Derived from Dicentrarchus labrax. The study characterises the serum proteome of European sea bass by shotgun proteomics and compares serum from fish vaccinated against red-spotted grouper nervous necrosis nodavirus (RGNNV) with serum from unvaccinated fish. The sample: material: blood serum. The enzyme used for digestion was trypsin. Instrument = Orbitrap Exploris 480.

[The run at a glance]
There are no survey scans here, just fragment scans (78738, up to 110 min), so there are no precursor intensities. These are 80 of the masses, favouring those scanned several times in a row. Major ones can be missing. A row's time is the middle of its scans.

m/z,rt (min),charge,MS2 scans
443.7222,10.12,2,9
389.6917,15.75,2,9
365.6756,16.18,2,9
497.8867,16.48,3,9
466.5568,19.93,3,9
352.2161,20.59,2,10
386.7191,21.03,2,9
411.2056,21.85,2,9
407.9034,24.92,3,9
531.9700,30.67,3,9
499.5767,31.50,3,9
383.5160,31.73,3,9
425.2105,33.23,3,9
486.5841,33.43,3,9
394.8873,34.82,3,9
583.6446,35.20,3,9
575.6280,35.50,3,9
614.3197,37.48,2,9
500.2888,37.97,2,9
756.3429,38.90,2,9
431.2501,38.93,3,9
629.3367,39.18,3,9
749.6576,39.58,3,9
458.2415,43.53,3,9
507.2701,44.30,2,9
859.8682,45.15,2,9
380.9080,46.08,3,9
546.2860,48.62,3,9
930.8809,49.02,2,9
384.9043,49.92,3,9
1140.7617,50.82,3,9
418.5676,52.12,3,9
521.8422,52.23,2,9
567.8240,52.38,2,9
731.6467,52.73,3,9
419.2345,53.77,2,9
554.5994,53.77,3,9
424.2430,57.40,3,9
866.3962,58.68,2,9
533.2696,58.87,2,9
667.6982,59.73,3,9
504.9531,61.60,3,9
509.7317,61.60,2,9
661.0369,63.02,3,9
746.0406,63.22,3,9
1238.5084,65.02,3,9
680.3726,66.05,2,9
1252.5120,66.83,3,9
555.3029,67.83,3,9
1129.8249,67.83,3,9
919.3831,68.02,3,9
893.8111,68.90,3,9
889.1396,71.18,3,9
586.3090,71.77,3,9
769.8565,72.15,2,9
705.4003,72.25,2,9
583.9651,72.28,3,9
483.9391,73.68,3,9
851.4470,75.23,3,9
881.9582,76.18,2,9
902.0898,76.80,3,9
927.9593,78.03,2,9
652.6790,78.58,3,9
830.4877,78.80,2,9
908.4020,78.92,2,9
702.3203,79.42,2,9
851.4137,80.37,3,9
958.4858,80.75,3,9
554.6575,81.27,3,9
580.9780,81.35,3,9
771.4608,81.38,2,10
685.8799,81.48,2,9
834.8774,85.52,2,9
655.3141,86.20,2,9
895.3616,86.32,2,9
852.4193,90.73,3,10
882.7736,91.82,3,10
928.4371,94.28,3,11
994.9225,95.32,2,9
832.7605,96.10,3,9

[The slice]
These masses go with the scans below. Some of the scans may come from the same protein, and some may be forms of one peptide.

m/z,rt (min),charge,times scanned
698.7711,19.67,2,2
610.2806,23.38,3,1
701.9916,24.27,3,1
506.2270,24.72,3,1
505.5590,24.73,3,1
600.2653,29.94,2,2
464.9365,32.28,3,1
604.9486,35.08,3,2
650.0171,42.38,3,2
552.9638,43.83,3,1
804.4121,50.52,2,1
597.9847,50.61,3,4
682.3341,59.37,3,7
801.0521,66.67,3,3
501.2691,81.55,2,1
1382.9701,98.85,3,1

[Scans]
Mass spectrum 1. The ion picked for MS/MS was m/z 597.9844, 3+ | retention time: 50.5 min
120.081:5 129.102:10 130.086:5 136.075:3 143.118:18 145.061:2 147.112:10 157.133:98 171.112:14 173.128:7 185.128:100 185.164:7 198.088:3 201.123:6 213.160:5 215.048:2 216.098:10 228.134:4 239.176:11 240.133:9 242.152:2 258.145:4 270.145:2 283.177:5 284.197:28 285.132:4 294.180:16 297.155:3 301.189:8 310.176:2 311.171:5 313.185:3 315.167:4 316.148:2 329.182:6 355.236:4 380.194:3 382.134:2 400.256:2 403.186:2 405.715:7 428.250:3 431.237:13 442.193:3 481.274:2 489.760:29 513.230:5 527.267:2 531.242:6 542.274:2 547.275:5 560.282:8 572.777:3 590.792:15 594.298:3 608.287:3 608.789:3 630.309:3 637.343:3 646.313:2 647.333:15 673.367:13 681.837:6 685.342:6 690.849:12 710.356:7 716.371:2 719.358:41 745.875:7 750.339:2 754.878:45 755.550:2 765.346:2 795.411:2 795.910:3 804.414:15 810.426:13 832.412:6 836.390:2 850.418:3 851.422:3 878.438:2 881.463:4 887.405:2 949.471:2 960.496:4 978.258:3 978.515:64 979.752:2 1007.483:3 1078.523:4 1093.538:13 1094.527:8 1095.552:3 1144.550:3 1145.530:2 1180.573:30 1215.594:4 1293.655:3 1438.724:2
Best candidate: ALVAGSLSDPAHLEHFK [firm]
From: Apolipoprotein M (A0A8C4EC96)
Assigned peaks: immonium F = 120.081, y1-H2O = 129.102, y1-NH3 = 130.086, int VA-CO = 143.118, int GS = 145.061, y1 = 147.112, a2 = 157.133, int VA = 171.112, int SL-CO = 173.128, b2 = 185.128, int LV-CO = 185.164, int AGS-H2O = 198.088, int SL = 201.123, int LV = 213.160, int AGS = 216.098, int VAG = 228.134, int GSL-H2O = 240.133, int GSL = 258.145, b3 = 284.197, int HF = 285.132, y2 = 294.180, int VAGS = 315.167, int LSD = 316.148, int AGSL = 329.182, b4 = 355.236, int HLE = 380.194, y6++ = 405.715, y3 = 431.237, b6-H2O = 481.274, y8++ = 489.760, y4-H2O = 542.274, y9++ = 547.275, y4 = 560.282, y10++ = 590.792, y11++ = 647.333, y5 = 673.367, y12-H2O++ = 681.837, int PAHLEH = 685.342, y12++ = 690.849, y13-H2O++ = 710.356, y13++ = 719.358, y14-H2O++ = 745.875, y14++ = 754.878, y15-H2O++ = 795.411, y15-H2O++ iso1 = 795.910, y15++ = 804.414, y6 = 810.426, y7 = 881.463, y8-H2O = 960.496, y8 = 978.515, y9 = 1093.538, y10 = 1180.573, y11 = 1293.655

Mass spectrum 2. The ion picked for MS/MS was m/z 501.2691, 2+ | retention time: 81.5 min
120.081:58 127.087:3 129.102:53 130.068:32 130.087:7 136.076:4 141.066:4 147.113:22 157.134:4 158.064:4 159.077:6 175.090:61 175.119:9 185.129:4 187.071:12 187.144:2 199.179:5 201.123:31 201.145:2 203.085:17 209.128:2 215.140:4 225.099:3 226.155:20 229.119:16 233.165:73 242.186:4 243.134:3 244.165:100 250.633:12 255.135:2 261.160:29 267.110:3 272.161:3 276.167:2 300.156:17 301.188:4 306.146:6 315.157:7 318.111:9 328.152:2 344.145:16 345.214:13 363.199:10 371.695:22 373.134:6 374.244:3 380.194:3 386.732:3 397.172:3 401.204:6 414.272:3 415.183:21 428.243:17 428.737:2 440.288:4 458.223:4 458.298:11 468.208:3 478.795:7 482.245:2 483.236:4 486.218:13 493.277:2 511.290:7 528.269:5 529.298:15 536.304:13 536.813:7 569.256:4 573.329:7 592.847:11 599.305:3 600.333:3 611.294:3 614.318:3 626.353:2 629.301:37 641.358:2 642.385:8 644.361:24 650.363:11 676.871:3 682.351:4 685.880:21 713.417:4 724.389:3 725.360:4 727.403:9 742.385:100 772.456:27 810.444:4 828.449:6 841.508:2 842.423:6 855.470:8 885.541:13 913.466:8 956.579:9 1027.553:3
Best candidate: unknown

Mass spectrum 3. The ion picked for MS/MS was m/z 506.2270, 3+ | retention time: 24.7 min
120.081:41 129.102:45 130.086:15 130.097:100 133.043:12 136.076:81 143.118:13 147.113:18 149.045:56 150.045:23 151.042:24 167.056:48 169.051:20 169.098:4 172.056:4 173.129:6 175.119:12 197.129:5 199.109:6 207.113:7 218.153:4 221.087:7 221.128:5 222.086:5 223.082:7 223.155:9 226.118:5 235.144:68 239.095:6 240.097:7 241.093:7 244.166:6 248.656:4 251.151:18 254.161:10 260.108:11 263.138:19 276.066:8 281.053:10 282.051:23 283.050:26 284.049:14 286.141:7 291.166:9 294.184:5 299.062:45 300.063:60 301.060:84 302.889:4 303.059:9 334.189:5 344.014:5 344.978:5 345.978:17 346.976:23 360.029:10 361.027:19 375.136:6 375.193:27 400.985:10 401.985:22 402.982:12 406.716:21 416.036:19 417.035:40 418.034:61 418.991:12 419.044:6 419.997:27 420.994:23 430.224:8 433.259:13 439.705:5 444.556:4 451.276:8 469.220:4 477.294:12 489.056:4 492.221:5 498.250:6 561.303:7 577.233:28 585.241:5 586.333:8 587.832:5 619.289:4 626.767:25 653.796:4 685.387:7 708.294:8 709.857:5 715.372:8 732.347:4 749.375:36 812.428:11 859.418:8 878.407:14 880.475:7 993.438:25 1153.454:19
Best candidate: VYVC[Carbamidomethyl]DEGMEREK with an M+2 precursor [firm]
From: Gelsolin (gsna, A0A8C4GNV4)
Assigned peaks: y1-H2O = 129.102, y1-NH3 = 130.086, immonium C(cam) = 133.043, immonium Y = 136.076, y1 = 147.113, a2 = 235.144, b2 = 263.138, y7++ = 439.705, y4 = 561.303, y9++ = 577.233, y10++ = 626.767, y11++ = 708.294, y6-NH3 = 732.347, y6 = 749.375, y7 = 878.407, y8 = 993.438, y9 = 1153.454

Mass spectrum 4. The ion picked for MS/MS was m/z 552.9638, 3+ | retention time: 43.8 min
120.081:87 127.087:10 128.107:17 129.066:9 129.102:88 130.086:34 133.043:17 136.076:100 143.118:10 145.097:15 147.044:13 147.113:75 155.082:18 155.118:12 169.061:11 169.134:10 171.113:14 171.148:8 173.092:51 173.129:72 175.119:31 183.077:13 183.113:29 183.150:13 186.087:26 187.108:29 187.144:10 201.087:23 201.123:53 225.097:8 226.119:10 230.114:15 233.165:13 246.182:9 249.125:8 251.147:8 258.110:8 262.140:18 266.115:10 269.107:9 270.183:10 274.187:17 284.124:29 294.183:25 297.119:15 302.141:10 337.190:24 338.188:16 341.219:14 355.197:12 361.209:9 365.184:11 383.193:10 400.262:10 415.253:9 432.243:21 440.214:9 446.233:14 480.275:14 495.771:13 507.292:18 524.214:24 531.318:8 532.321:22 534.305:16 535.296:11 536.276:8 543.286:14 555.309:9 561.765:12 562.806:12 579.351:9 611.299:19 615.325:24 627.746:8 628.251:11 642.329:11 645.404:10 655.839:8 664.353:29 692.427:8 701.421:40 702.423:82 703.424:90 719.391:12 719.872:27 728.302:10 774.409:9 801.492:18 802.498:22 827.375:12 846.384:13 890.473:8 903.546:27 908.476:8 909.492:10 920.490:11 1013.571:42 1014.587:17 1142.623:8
Best candidate: VTQGQEPSHLVSVFK with an M+1 precursor [firm]
From: Scinderin like a (A0A8C4DSX4)
Assigned peaks: immonium F = 120.081, y1-H2O = 129.102, y1-NH3 = 130.086, y1 = 147.113, a2 = 173.129, b2-H2O = 183.113, b2 = 201.123, y2 = 294.183, y7++ = 415.253, y4 = 480.275, y9++ = 507.292, int PSHLV = 534.305, y10-H2O++ = 562.806, y5 = 579.351, y12-NH3++ = 655.839, y12++ = 664.353, y6 = 692.427, y13-H2O++ = 719.391, y13-NH3++ = 719.872, b8 = 827.375, y9 = 1013.571, y10 = 1142.623

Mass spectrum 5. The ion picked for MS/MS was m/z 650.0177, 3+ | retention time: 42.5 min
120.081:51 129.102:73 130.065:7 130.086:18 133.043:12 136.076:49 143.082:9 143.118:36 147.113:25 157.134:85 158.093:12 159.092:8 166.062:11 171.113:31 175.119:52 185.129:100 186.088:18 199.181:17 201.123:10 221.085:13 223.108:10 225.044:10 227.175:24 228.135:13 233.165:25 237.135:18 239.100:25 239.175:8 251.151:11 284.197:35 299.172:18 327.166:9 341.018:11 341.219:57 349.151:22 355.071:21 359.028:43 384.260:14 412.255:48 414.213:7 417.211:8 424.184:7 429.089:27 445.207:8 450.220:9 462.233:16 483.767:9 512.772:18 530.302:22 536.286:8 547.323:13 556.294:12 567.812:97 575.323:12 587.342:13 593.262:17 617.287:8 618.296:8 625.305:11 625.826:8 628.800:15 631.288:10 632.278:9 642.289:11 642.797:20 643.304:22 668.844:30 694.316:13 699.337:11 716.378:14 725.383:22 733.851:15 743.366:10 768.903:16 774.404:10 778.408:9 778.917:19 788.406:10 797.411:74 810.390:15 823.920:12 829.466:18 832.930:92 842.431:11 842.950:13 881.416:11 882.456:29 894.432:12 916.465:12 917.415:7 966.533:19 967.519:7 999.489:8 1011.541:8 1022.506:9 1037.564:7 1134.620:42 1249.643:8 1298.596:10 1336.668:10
Against scan 1, the neutral mass is about 156.10 Da heavier. Shared peaks include scan 1's b2 and b3. Shifted by that mass, divided by the ion's charge: scan 1's y3 to 587.342 (y4 here), y4 to 716.378 (y5 here), y5 to 829.466 (y6 here), y6 to 966.533 (y7 here), y6++ to 483.767 (y7++ here).
Best candidate: ALVAGSLSDPAHLEHFKR [firm]
From: Apolipoprotein M (A0A8C4EC96)
Assigned peaks: immonium F = 120.081, int VA-CO = 143.118, a2 = 157.134, y1-NH3 = 158.093, int VA = 171.113, y1 = 175.119, b2 = 185.129, int SL = 201.123, int VAG = 228.135, int HL = 251.151, b3 = 284.197, int LVAG = 341.219, a5 = 384.260, b5 = 412.255, y7++ = 483.767, y9++ = 567.812, y4 = 587.342, y11++ = 668.844, y5 = 716.378, y12++ = 725.383, y13++ = 768.903, y14-H2O++ = 788.406, y14++ = 797.411, y15-H2O++ = 823.920, y6 = 829.466, y15++ = 832.930, y16++ = 882.456, y7 = 966.533, y8 = 1037.564, y9 = 1134.620, y10 = 1249.643, y11 = 1336.668

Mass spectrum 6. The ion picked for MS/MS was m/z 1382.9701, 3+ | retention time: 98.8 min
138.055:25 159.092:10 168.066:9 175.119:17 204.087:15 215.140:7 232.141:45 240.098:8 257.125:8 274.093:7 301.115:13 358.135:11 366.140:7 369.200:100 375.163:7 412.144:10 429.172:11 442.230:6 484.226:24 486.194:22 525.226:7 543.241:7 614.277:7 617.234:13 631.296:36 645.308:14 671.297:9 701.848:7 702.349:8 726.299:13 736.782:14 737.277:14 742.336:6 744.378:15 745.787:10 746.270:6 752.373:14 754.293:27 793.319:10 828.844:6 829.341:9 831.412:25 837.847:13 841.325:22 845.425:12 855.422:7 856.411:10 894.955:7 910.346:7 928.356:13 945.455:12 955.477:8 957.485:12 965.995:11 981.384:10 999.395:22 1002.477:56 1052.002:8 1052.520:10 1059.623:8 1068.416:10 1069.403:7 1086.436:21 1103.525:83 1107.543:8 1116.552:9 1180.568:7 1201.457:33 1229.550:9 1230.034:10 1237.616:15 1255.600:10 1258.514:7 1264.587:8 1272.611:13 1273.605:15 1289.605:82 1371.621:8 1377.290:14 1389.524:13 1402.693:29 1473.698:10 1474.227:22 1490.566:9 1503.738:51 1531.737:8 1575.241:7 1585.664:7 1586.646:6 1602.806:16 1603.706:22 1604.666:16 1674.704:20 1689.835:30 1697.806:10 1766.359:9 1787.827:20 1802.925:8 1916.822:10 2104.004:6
Best candidate: no reliable match

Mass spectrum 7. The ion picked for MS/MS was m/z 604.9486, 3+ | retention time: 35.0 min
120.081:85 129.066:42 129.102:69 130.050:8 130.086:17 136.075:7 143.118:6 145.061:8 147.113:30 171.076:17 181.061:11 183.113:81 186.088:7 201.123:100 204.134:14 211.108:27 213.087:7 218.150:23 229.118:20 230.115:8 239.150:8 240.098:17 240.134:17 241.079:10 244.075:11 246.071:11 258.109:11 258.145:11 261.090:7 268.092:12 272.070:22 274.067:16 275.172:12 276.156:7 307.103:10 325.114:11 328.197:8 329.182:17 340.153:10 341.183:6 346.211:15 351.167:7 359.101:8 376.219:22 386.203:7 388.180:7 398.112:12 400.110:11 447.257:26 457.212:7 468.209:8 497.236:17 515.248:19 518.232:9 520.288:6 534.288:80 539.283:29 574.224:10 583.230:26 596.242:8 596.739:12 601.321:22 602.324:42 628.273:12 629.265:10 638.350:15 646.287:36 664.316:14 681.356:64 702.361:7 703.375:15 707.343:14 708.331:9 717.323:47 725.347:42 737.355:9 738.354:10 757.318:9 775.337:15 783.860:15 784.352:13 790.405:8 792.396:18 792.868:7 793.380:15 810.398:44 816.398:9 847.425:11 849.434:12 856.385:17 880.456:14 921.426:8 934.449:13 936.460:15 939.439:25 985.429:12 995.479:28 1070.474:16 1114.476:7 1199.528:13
Best candidate: EVEQKEMEEFSTQAK [firm]
From: Apolipoprotein M (A0A8C4EC96)
Assigned peaks: immonium F = 120.081, y1-H2O = 129.102, y1-NH3 = 130.086, y1 = 147.113, a2 = 201.123, b2-H2O = 211.108, y2 = 218.150, b2 = 229.118, int TQ = 230.115, int EQ-H2O = 240.098, int EQ = 258.109, int EM = 261.090, y3-H2O = 328.197, y3-NH3 = 329.182, b3-H2O = 340.153, y6++ = 341.183, y3 = 346.211, int EQK = 386.203, int STQA = 388.180, y4 = 447.257, b4-H2O = 468.209, int KEME = 518.232, y5 = 534.288, y11++ = 664.316, y6 = 681.356, b6-H2O = 725.347, y13-H2O++ = 783.860, y13-NH3++ = 784.352, y7-H2O = 792.396, y13++ = 792.868, y7-NH3 = 793.380, y7 = 810.398, b7-H2O = 856.385, y8-H2O = 921.426, y8 = 939.439, b8-H2O = 985.429, y9 = 1070.474, b9-H2O = 1114.476, y10 = 1199.528
Probably co-isolated: KEADAMAVDGGQVYTAGK [z=3] - y2 = 204.134, b2 = 258.145, y3 = 275.172, y4 = 376.219, b5 = 515.248, y5 = 539.283, y6 = 638.350, b6 = 646.287, b7 = 717.323, b8 = 816.398, y9 = 880.456, y10 = 995.479

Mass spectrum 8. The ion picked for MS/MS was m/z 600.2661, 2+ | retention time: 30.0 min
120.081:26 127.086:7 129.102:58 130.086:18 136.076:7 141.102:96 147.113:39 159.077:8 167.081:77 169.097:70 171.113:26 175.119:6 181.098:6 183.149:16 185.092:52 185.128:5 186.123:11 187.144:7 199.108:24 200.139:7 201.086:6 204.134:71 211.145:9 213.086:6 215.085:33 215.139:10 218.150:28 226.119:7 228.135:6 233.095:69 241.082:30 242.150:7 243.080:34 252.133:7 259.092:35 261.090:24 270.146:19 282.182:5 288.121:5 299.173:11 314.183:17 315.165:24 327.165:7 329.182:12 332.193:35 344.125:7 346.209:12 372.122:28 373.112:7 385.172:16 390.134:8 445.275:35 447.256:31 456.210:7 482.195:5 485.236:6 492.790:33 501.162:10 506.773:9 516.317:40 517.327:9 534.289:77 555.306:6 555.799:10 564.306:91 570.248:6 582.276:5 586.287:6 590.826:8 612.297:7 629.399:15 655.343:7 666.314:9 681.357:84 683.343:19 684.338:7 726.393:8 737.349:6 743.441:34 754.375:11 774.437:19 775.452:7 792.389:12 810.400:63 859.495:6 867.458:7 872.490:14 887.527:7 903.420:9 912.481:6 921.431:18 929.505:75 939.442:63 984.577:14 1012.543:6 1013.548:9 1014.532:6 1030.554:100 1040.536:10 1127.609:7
Compared with scan 7, this peptide measures about 613.31 Da lighter. Shared peaks include scan 7's y1, y2, y3, y4, y5, y6, y7 and y8.
Best candidate: EMEEFSTQAK [firm]
From: Apolipoprotein M (A0A8C4EC96)
Assigned peaks: immonium F = 120.081, y1-H2O = 129.102, y1-NH3 = 130.086, y1 = 147.113, y2-H2O = 200.139, y2 = 218.150, a2 = 233.095, b2-H2O = 243.080, b2 = 261.090, y3-NH3 = 329.182, y3 = 346.209, b3-H2O = 372.122, b3 = 390.134, y4 = 447.256, b4-H2O = 501.162, y5 = 534.289, y6 = 681.357, y7-H2O = 792.389, y7 = 810.400, y8-H2O = 921.431, y8 = 939.442
Probably co-isolated: APTGENLALQGK [z=2] - b2 = 169.097, y2 = 204.134, b3 = 270.146, b4 = 327.165, y3 = 332.193, y4 = 445.275, b5 = 456.210, y5 = 516.317, b6 = 570.248, y6 = 629.399, y7 = 743.441, b8 = 754.375, b9 = 867.458, y8 = 872.490, y9 = 929.505, y10 = 1030.554, y11 = 1127.609

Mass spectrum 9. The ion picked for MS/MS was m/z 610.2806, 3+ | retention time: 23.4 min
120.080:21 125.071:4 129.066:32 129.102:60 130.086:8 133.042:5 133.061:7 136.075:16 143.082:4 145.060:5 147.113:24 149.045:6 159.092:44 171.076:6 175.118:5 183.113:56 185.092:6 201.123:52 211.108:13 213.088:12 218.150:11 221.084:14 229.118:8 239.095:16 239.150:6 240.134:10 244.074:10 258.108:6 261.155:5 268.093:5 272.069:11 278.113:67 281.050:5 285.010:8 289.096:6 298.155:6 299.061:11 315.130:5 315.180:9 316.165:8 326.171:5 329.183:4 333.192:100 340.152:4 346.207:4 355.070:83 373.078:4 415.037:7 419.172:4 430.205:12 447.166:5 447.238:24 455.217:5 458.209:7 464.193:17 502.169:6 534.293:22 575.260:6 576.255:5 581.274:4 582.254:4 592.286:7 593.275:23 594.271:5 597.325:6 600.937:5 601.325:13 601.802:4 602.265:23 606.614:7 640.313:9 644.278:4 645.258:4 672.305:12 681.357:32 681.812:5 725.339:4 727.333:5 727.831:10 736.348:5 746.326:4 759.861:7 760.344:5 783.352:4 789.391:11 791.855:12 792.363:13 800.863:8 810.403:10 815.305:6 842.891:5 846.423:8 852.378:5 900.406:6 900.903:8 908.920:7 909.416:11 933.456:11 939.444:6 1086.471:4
Relative to scan 7, the neutral mass is about 16.00 Da heavier. The peaks in common include scan 7's b2, y1, y2, y3, y5, y6, y7 and y8. Shifted by that mass, divided by the ion's charge: that scan's y9 to 1086.471, y11++ to 672.305, y13++ to 800.863.
Best candidate: EVEQKEM[Oxidation]EEFSTQAK [firm]
From: Apolipoprotein M (A0A8C4EC96)
Assigned peaks: immonium F = 120.080, y1-H2O = 129.102, y1-NH3 = 130.086, y1 = 147.113, a2 = 201.123, b2-H2O = 211.108, y2 = 218.150, b2 = 229.118, y3-NH3 = 329.183, b3-H2O = 340.152, y3 = 346.207, y5 = 534.293, y11-CH4SO++ = 640.313, y11++ = 672.305, y6 = 681.357, b6-H2O = 725.339, y12-H2O++ = 727.333, y12-NH3++ = 727.831, y12++ = 736.348, y13-H2O++ = 791.855, y13-NH3++ = 792.363, y13++ = 800.863, y7 = 810.403, y8 = 939.444, y9 = 1086.471

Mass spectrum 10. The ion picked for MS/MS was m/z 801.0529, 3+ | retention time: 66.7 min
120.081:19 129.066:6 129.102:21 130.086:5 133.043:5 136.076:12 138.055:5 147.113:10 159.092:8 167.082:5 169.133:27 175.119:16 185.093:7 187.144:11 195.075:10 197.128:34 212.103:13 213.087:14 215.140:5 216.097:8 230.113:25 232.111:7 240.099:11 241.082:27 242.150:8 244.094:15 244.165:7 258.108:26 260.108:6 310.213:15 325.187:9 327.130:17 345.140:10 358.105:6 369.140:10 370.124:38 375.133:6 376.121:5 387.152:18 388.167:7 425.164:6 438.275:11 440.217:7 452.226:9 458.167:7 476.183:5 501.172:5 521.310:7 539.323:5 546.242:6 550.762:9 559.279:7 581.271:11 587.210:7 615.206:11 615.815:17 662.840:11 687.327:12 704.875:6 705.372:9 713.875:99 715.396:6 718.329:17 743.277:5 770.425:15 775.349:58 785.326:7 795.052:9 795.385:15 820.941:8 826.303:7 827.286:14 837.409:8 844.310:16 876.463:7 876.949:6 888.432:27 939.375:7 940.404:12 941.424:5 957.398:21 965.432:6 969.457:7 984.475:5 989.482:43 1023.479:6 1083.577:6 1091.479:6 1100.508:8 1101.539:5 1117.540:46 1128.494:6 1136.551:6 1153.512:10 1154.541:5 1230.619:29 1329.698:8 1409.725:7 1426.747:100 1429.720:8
Best candidate: none found

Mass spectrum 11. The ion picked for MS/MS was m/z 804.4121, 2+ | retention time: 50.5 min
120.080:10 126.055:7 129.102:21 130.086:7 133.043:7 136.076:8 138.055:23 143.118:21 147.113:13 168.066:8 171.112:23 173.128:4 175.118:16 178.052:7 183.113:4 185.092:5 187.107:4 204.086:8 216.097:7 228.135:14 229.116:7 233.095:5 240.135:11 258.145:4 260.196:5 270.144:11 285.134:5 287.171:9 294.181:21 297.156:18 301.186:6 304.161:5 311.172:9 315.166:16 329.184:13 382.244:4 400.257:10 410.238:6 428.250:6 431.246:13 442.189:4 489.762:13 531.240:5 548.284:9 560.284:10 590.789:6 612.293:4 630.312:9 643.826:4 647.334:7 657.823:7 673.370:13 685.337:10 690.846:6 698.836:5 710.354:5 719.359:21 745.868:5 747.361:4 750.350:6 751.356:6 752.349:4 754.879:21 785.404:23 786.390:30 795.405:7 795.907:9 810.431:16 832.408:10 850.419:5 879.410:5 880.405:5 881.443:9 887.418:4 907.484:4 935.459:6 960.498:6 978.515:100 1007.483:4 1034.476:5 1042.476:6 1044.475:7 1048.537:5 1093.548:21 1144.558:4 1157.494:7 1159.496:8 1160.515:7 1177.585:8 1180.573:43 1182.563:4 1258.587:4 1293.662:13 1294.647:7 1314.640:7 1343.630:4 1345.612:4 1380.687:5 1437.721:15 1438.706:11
Compared with scan 1, the neutral mass is about 184.12 Da lighter. The peaks in common include scan 1's y9, y10, y10++, y11, y11++, y12++, y13++ and y14++. Shifted by that mass: that scan's b4 to 171.112 (b2 here).
Best candidate: VAGSLSDPAHLEHFK [firm]
From: Apolipoprotein M (A0A8C4EC96)
Assigned peaks: immonium F = 120.080, y1-H2O = 129.102, y1-NH3 = 130.086, a2 = 143.118, y1 = 147.113, b2 = 171.112, int AGS = 216.097, b3 = 228.135, int GSL-H2O = 240.135, int GSL = 258.145, int HF = 285.134, a4 = 287.171, y2 = 294.181, b4-H2O = 297.156, b4 = 315.166, int AGSL = 329.184, a5 = 400.257, b5-H2O = 410.238, b5 = 428.250, y3 = 431.246, y8++ = 489.762, int PAHLE = 548.284, y4 = 560.284, y10++ = 590.789, b7-H2O = 612.293, b7 = 630.312, y11++ = 647.334, b13++ = 657.823, y5 = 673.370, y12++ = 690.846, y13-H2O++ = 710.354, y13++ = 719.359, y14-H2O++ = 745.868, y14++ = 754.879, parent-H2O++ = 795.405, parent-NH3++ = 795.907, y6 = 810.431, b10 = 935.459, y8-H2O = 960.498, y8 = 978.515, b11 = 1048.537, y9 = 1093.548, b12 = 1177.585, y10 = 1180.573, y11 = 1293.662, b13 = 1314.640, y12 = 1380.687, y13 = 1437.721

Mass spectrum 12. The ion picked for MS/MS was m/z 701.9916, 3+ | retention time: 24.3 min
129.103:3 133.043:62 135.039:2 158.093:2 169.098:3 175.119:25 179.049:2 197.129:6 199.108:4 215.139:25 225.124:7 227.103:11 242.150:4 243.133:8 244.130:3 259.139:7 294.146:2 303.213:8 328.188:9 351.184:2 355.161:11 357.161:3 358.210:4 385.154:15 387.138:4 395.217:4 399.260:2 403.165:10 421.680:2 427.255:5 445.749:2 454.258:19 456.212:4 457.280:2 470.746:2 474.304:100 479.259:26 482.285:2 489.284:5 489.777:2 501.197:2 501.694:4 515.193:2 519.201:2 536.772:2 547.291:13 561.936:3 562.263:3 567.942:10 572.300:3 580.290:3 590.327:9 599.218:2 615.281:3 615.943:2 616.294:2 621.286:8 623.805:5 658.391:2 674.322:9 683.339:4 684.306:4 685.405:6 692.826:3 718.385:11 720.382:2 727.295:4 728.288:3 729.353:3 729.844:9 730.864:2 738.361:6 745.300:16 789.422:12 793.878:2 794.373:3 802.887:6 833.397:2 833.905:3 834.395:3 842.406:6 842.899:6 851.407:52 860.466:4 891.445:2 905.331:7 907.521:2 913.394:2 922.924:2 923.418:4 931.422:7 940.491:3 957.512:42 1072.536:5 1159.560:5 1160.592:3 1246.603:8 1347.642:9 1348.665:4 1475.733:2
Best candidate: ELC[Carbamidomethyl]PEQTSSDPAAQTGEKR [firm]
From: Apolipoprotein M (A0A8C4EC96)
Assigned peaks: immonium C(cam) = 133.043, y1-NH3 = 158.093, int PA = 169.098, y1 = 175.119, int PE-CO = 199.108, a2 = 215.139, b2-H2O = 225.124, int PE = 227.103, b2 = 243.133, y2 = 303.213, y6-NH3++ = 351.184, int PEQ = 355.161, b3-H2O = 385.154, y7++ = 395.217, b3 = 403.165, int PEQT = 456.212, y9-NH3++ = 470.746, y9++ = 479.259, y4 = 489.284, int C[Carbamidomethyl]PEQ = 515.193, y10++ = 536.772, y16+++ = 567.942, y11++ = 580.290, y5 = 590.327, y17+++ = 621.286, y12++ = 623.805, y13++ = 674.322, y6 = 718.385, y14-H2O++ = 729.353, y14-NH3++ = 729.844, y14++ = 738.361, y7 = 789.422, y15-H2O++ = 793.878, y15-NH3++ = 794.373, y15++ = 802.887, y16-H2O++ = 842.406, y16-NH3++ = 842.899, y16++ = 851.407, y8 = 860.466, y17++ = 931.422, y9-NH3 = 940.491, y9 = 957.512, y10 = 1072.536, y11 = 1159.560, y12 = 1246.603, y13 = 1347.642, y14 = 1475.733

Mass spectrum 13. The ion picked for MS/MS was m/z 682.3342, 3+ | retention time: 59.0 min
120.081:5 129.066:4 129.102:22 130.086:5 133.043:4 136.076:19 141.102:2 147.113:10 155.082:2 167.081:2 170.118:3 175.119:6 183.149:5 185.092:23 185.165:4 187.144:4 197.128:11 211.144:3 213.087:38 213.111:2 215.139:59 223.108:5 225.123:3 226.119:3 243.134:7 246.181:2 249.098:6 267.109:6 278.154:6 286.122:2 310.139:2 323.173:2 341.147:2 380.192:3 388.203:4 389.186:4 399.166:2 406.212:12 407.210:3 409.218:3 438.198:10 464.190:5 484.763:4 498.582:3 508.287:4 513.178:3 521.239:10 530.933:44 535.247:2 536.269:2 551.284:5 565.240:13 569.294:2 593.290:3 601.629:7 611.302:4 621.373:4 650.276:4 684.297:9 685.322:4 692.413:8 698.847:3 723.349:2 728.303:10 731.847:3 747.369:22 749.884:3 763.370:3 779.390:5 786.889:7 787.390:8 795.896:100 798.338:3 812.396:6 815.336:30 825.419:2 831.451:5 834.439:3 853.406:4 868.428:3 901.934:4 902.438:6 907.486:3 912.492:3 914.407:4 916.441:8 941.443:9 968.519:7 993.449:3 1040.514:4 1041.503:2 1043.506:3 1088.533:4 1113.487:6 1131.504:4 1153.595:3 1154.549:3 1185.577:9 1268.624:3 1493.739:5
Best candidate: no confident match

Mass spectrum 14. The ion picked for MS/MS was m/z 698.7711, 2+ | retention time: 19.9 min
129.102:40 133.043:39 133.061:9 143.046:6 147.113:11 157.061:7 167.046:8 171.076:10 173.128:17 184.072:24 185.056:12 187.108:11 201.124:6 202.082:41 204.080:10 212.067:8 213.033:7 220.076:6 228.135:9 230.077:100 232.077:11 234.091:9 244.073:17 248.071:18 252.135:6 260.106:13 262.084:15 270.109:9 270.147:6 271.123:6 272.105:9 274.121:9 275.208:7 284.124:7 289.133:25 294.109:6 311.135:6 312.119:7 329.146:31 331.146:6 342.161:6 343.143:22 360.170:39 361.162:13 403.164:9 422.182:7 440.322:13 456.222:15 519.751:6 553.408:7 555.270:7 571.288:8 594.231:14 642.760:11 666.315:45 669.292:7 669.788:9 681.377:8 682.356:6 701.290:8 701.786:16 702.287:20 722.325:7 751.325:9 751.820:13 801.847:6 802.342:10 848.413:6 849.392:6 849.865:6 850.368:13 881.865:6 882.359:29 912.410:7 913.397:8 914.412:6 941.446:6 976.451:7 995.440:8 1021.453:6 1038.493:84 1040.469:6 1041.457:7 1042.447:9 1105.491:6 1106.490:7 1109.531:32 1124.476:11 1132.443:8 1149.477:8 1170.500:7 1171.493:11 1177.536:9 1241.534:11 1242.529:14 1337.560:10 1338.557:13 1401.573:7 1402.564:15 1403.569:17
Best candidate: unassigned

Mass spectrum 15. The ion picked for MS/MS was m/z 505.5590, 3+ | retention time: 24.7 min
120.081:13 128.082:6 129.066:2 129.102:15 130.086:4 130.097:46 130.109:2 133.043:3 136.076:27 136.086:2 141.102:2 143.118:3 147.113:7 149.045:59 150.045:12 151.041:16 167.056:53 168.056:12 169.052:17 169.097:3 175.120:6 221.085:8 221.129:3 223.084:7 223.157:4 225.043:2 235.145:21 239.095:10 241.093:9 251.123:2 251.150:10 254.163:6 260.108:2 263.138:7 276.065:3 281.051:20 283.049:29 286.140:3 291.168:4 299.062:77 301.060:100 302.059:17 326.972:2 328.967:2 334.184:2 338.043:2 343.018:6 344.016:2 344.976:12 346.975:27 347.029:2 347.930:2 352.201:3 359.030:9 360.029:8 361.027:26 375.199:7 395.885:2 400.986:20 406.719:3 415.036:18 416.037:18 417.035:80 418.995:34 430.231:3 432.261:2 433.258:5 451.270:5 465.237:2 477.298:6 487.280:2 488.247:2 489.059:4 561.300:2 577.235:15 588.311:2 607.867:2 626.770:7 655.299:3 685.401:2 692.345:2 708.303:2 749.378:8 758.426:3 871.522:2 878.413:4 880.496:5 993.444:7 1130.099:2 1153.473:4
Best candidate: VYVC[Carbamidomethyl]DEGMEREK [good]
From: Gelsolin (gsna, A0A8C4GNV4)
Assigned peaks: y1-H2O = 129.102, y1-NH3 = 130.086, immonium C(cam) = 133.043, immonium Y = 136.076, y1 = 147.113, a2 = 235.145, b2 = 263.138, y3 = 432.261, y4 = 561.300, y9++ = 577.235, y10++ = 626.770, y5 = 692.345, y11++ = 708.303, y7 = 878.413, y8 = 993.444, y9 = 1153.473

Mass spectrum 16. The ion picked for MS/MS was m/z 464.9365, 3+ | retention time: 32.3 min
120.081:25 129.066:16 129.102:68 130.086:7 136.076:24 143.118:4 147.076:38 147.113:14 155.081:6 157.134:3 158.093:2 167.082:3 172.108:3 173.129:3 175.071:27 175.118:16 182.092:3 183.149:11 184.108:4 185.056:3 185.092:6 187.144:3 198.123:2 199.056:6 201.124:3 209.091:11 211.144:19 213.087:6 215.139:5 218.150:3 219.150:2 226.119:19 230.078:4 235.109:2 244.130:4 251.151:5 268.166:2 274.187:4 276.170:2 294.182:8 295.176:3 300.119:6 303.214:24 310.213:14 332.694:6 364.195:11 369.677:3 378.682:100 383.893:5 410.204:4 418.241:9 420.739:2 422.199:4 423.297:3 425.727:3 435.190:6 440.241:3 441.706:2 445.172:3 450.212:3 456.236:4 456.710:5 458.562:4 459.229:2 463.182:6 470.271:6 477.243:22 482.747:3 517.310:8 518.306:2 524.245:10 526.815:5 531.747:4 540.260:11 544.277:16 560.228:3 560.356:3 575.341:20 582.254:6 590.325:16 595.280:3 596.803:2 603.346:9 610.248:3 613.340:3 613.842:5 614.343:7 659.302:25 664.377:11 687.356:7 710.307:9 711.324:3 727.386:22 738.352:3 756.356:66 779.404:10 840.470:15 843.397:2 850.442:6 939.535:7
Best candidate: DKPLVIHLGGTSR [firm]
From: Scinderin like a (A0A8C4DSX4)
Assigned peaks: y1-NH3 = 158.093, y1 = 175.118, b2-H2O = 226.119, b2 = 244.130, b5-H2O++ = 268.166, y7++ = 364.195, y8++ = 420.739, y5-H2O = 459.229, y9++ = 470.271, y5 = 477.243, y10-NH3++ = 518.306, y10++ = 526.815, y11++ = 575.341, y6 = 590.325, y7 = 727.386, y8 = 840.470, y9 = 939.535
Probably co-isolated: QAIDNADFVDKR [z=3] - y2 = 303.214, y3 = 418.241, y4 = 517.310, y5 = 664.377, y6 = 779.404, y7 = 850.442

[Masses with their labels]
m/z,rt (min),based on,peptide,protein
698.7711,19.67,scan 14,no label,-
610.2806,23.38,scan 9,EVEQKEM[Oxidation]EEFSTQAK,Apolipoprotein M (A0A8C4EC96)
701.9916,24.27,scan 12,ELC[Carbamidomethyl]PEQTSSDPAAQTGEKR,Apolipoprotein M (A0A8C4EC96)
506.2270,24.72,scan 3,VYVC[Carbamidomethyl]DEGMEREK with an M+2 precursor,gsna
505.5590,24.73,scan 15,VYVC[Carbamidomethyl]DEGMEREK,gsna
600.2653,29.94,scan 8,EMEEFSTQAK,Apolipoprotein M (A0A8C4EC96)
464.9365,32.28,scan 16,DKPLVIHLGGTSR,Scinderin like a (A0A8C4DSX4)
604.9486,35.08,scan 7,EVEQKEMEEFSTQAK,Apolipoprotein M (A0A8C4EC96)
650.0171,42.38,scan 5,ALVAGSLSDPAHLEHFKR,Apolipoprotein M (A0A8C4EC96)
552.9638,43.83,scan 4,VTQGQEPSHLVSVFK with an M+1 precursor,Scinderin like a (A0A8C4DSX4)
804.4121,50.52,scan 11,VAGSLSDPAHLEHFK,Apolipoprotein M (A0A8C4EC96)
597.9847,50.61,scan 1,ALVAGSLSDPAHLEHFK,Apolipoprotein M (A0A8C4EC96)
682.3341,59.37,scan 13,no label,-
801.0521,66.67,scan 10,no label,-
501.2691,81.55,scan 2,no label,-
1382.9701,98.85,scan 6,no label,-

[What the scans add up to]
- Scans 1, 5, 7, 8, 9, 11 and 12: 6 peptides of Apolipoprotein M (A0A8C4EC96). These scans cover residues 53-70, 152-166 and 181-199 of its 204 residues.
- Scans 4 and 16: 2 peptides of Scinderin like a (A0A8C4DSX4). These scans cover residues 472-499 of its 764 residues.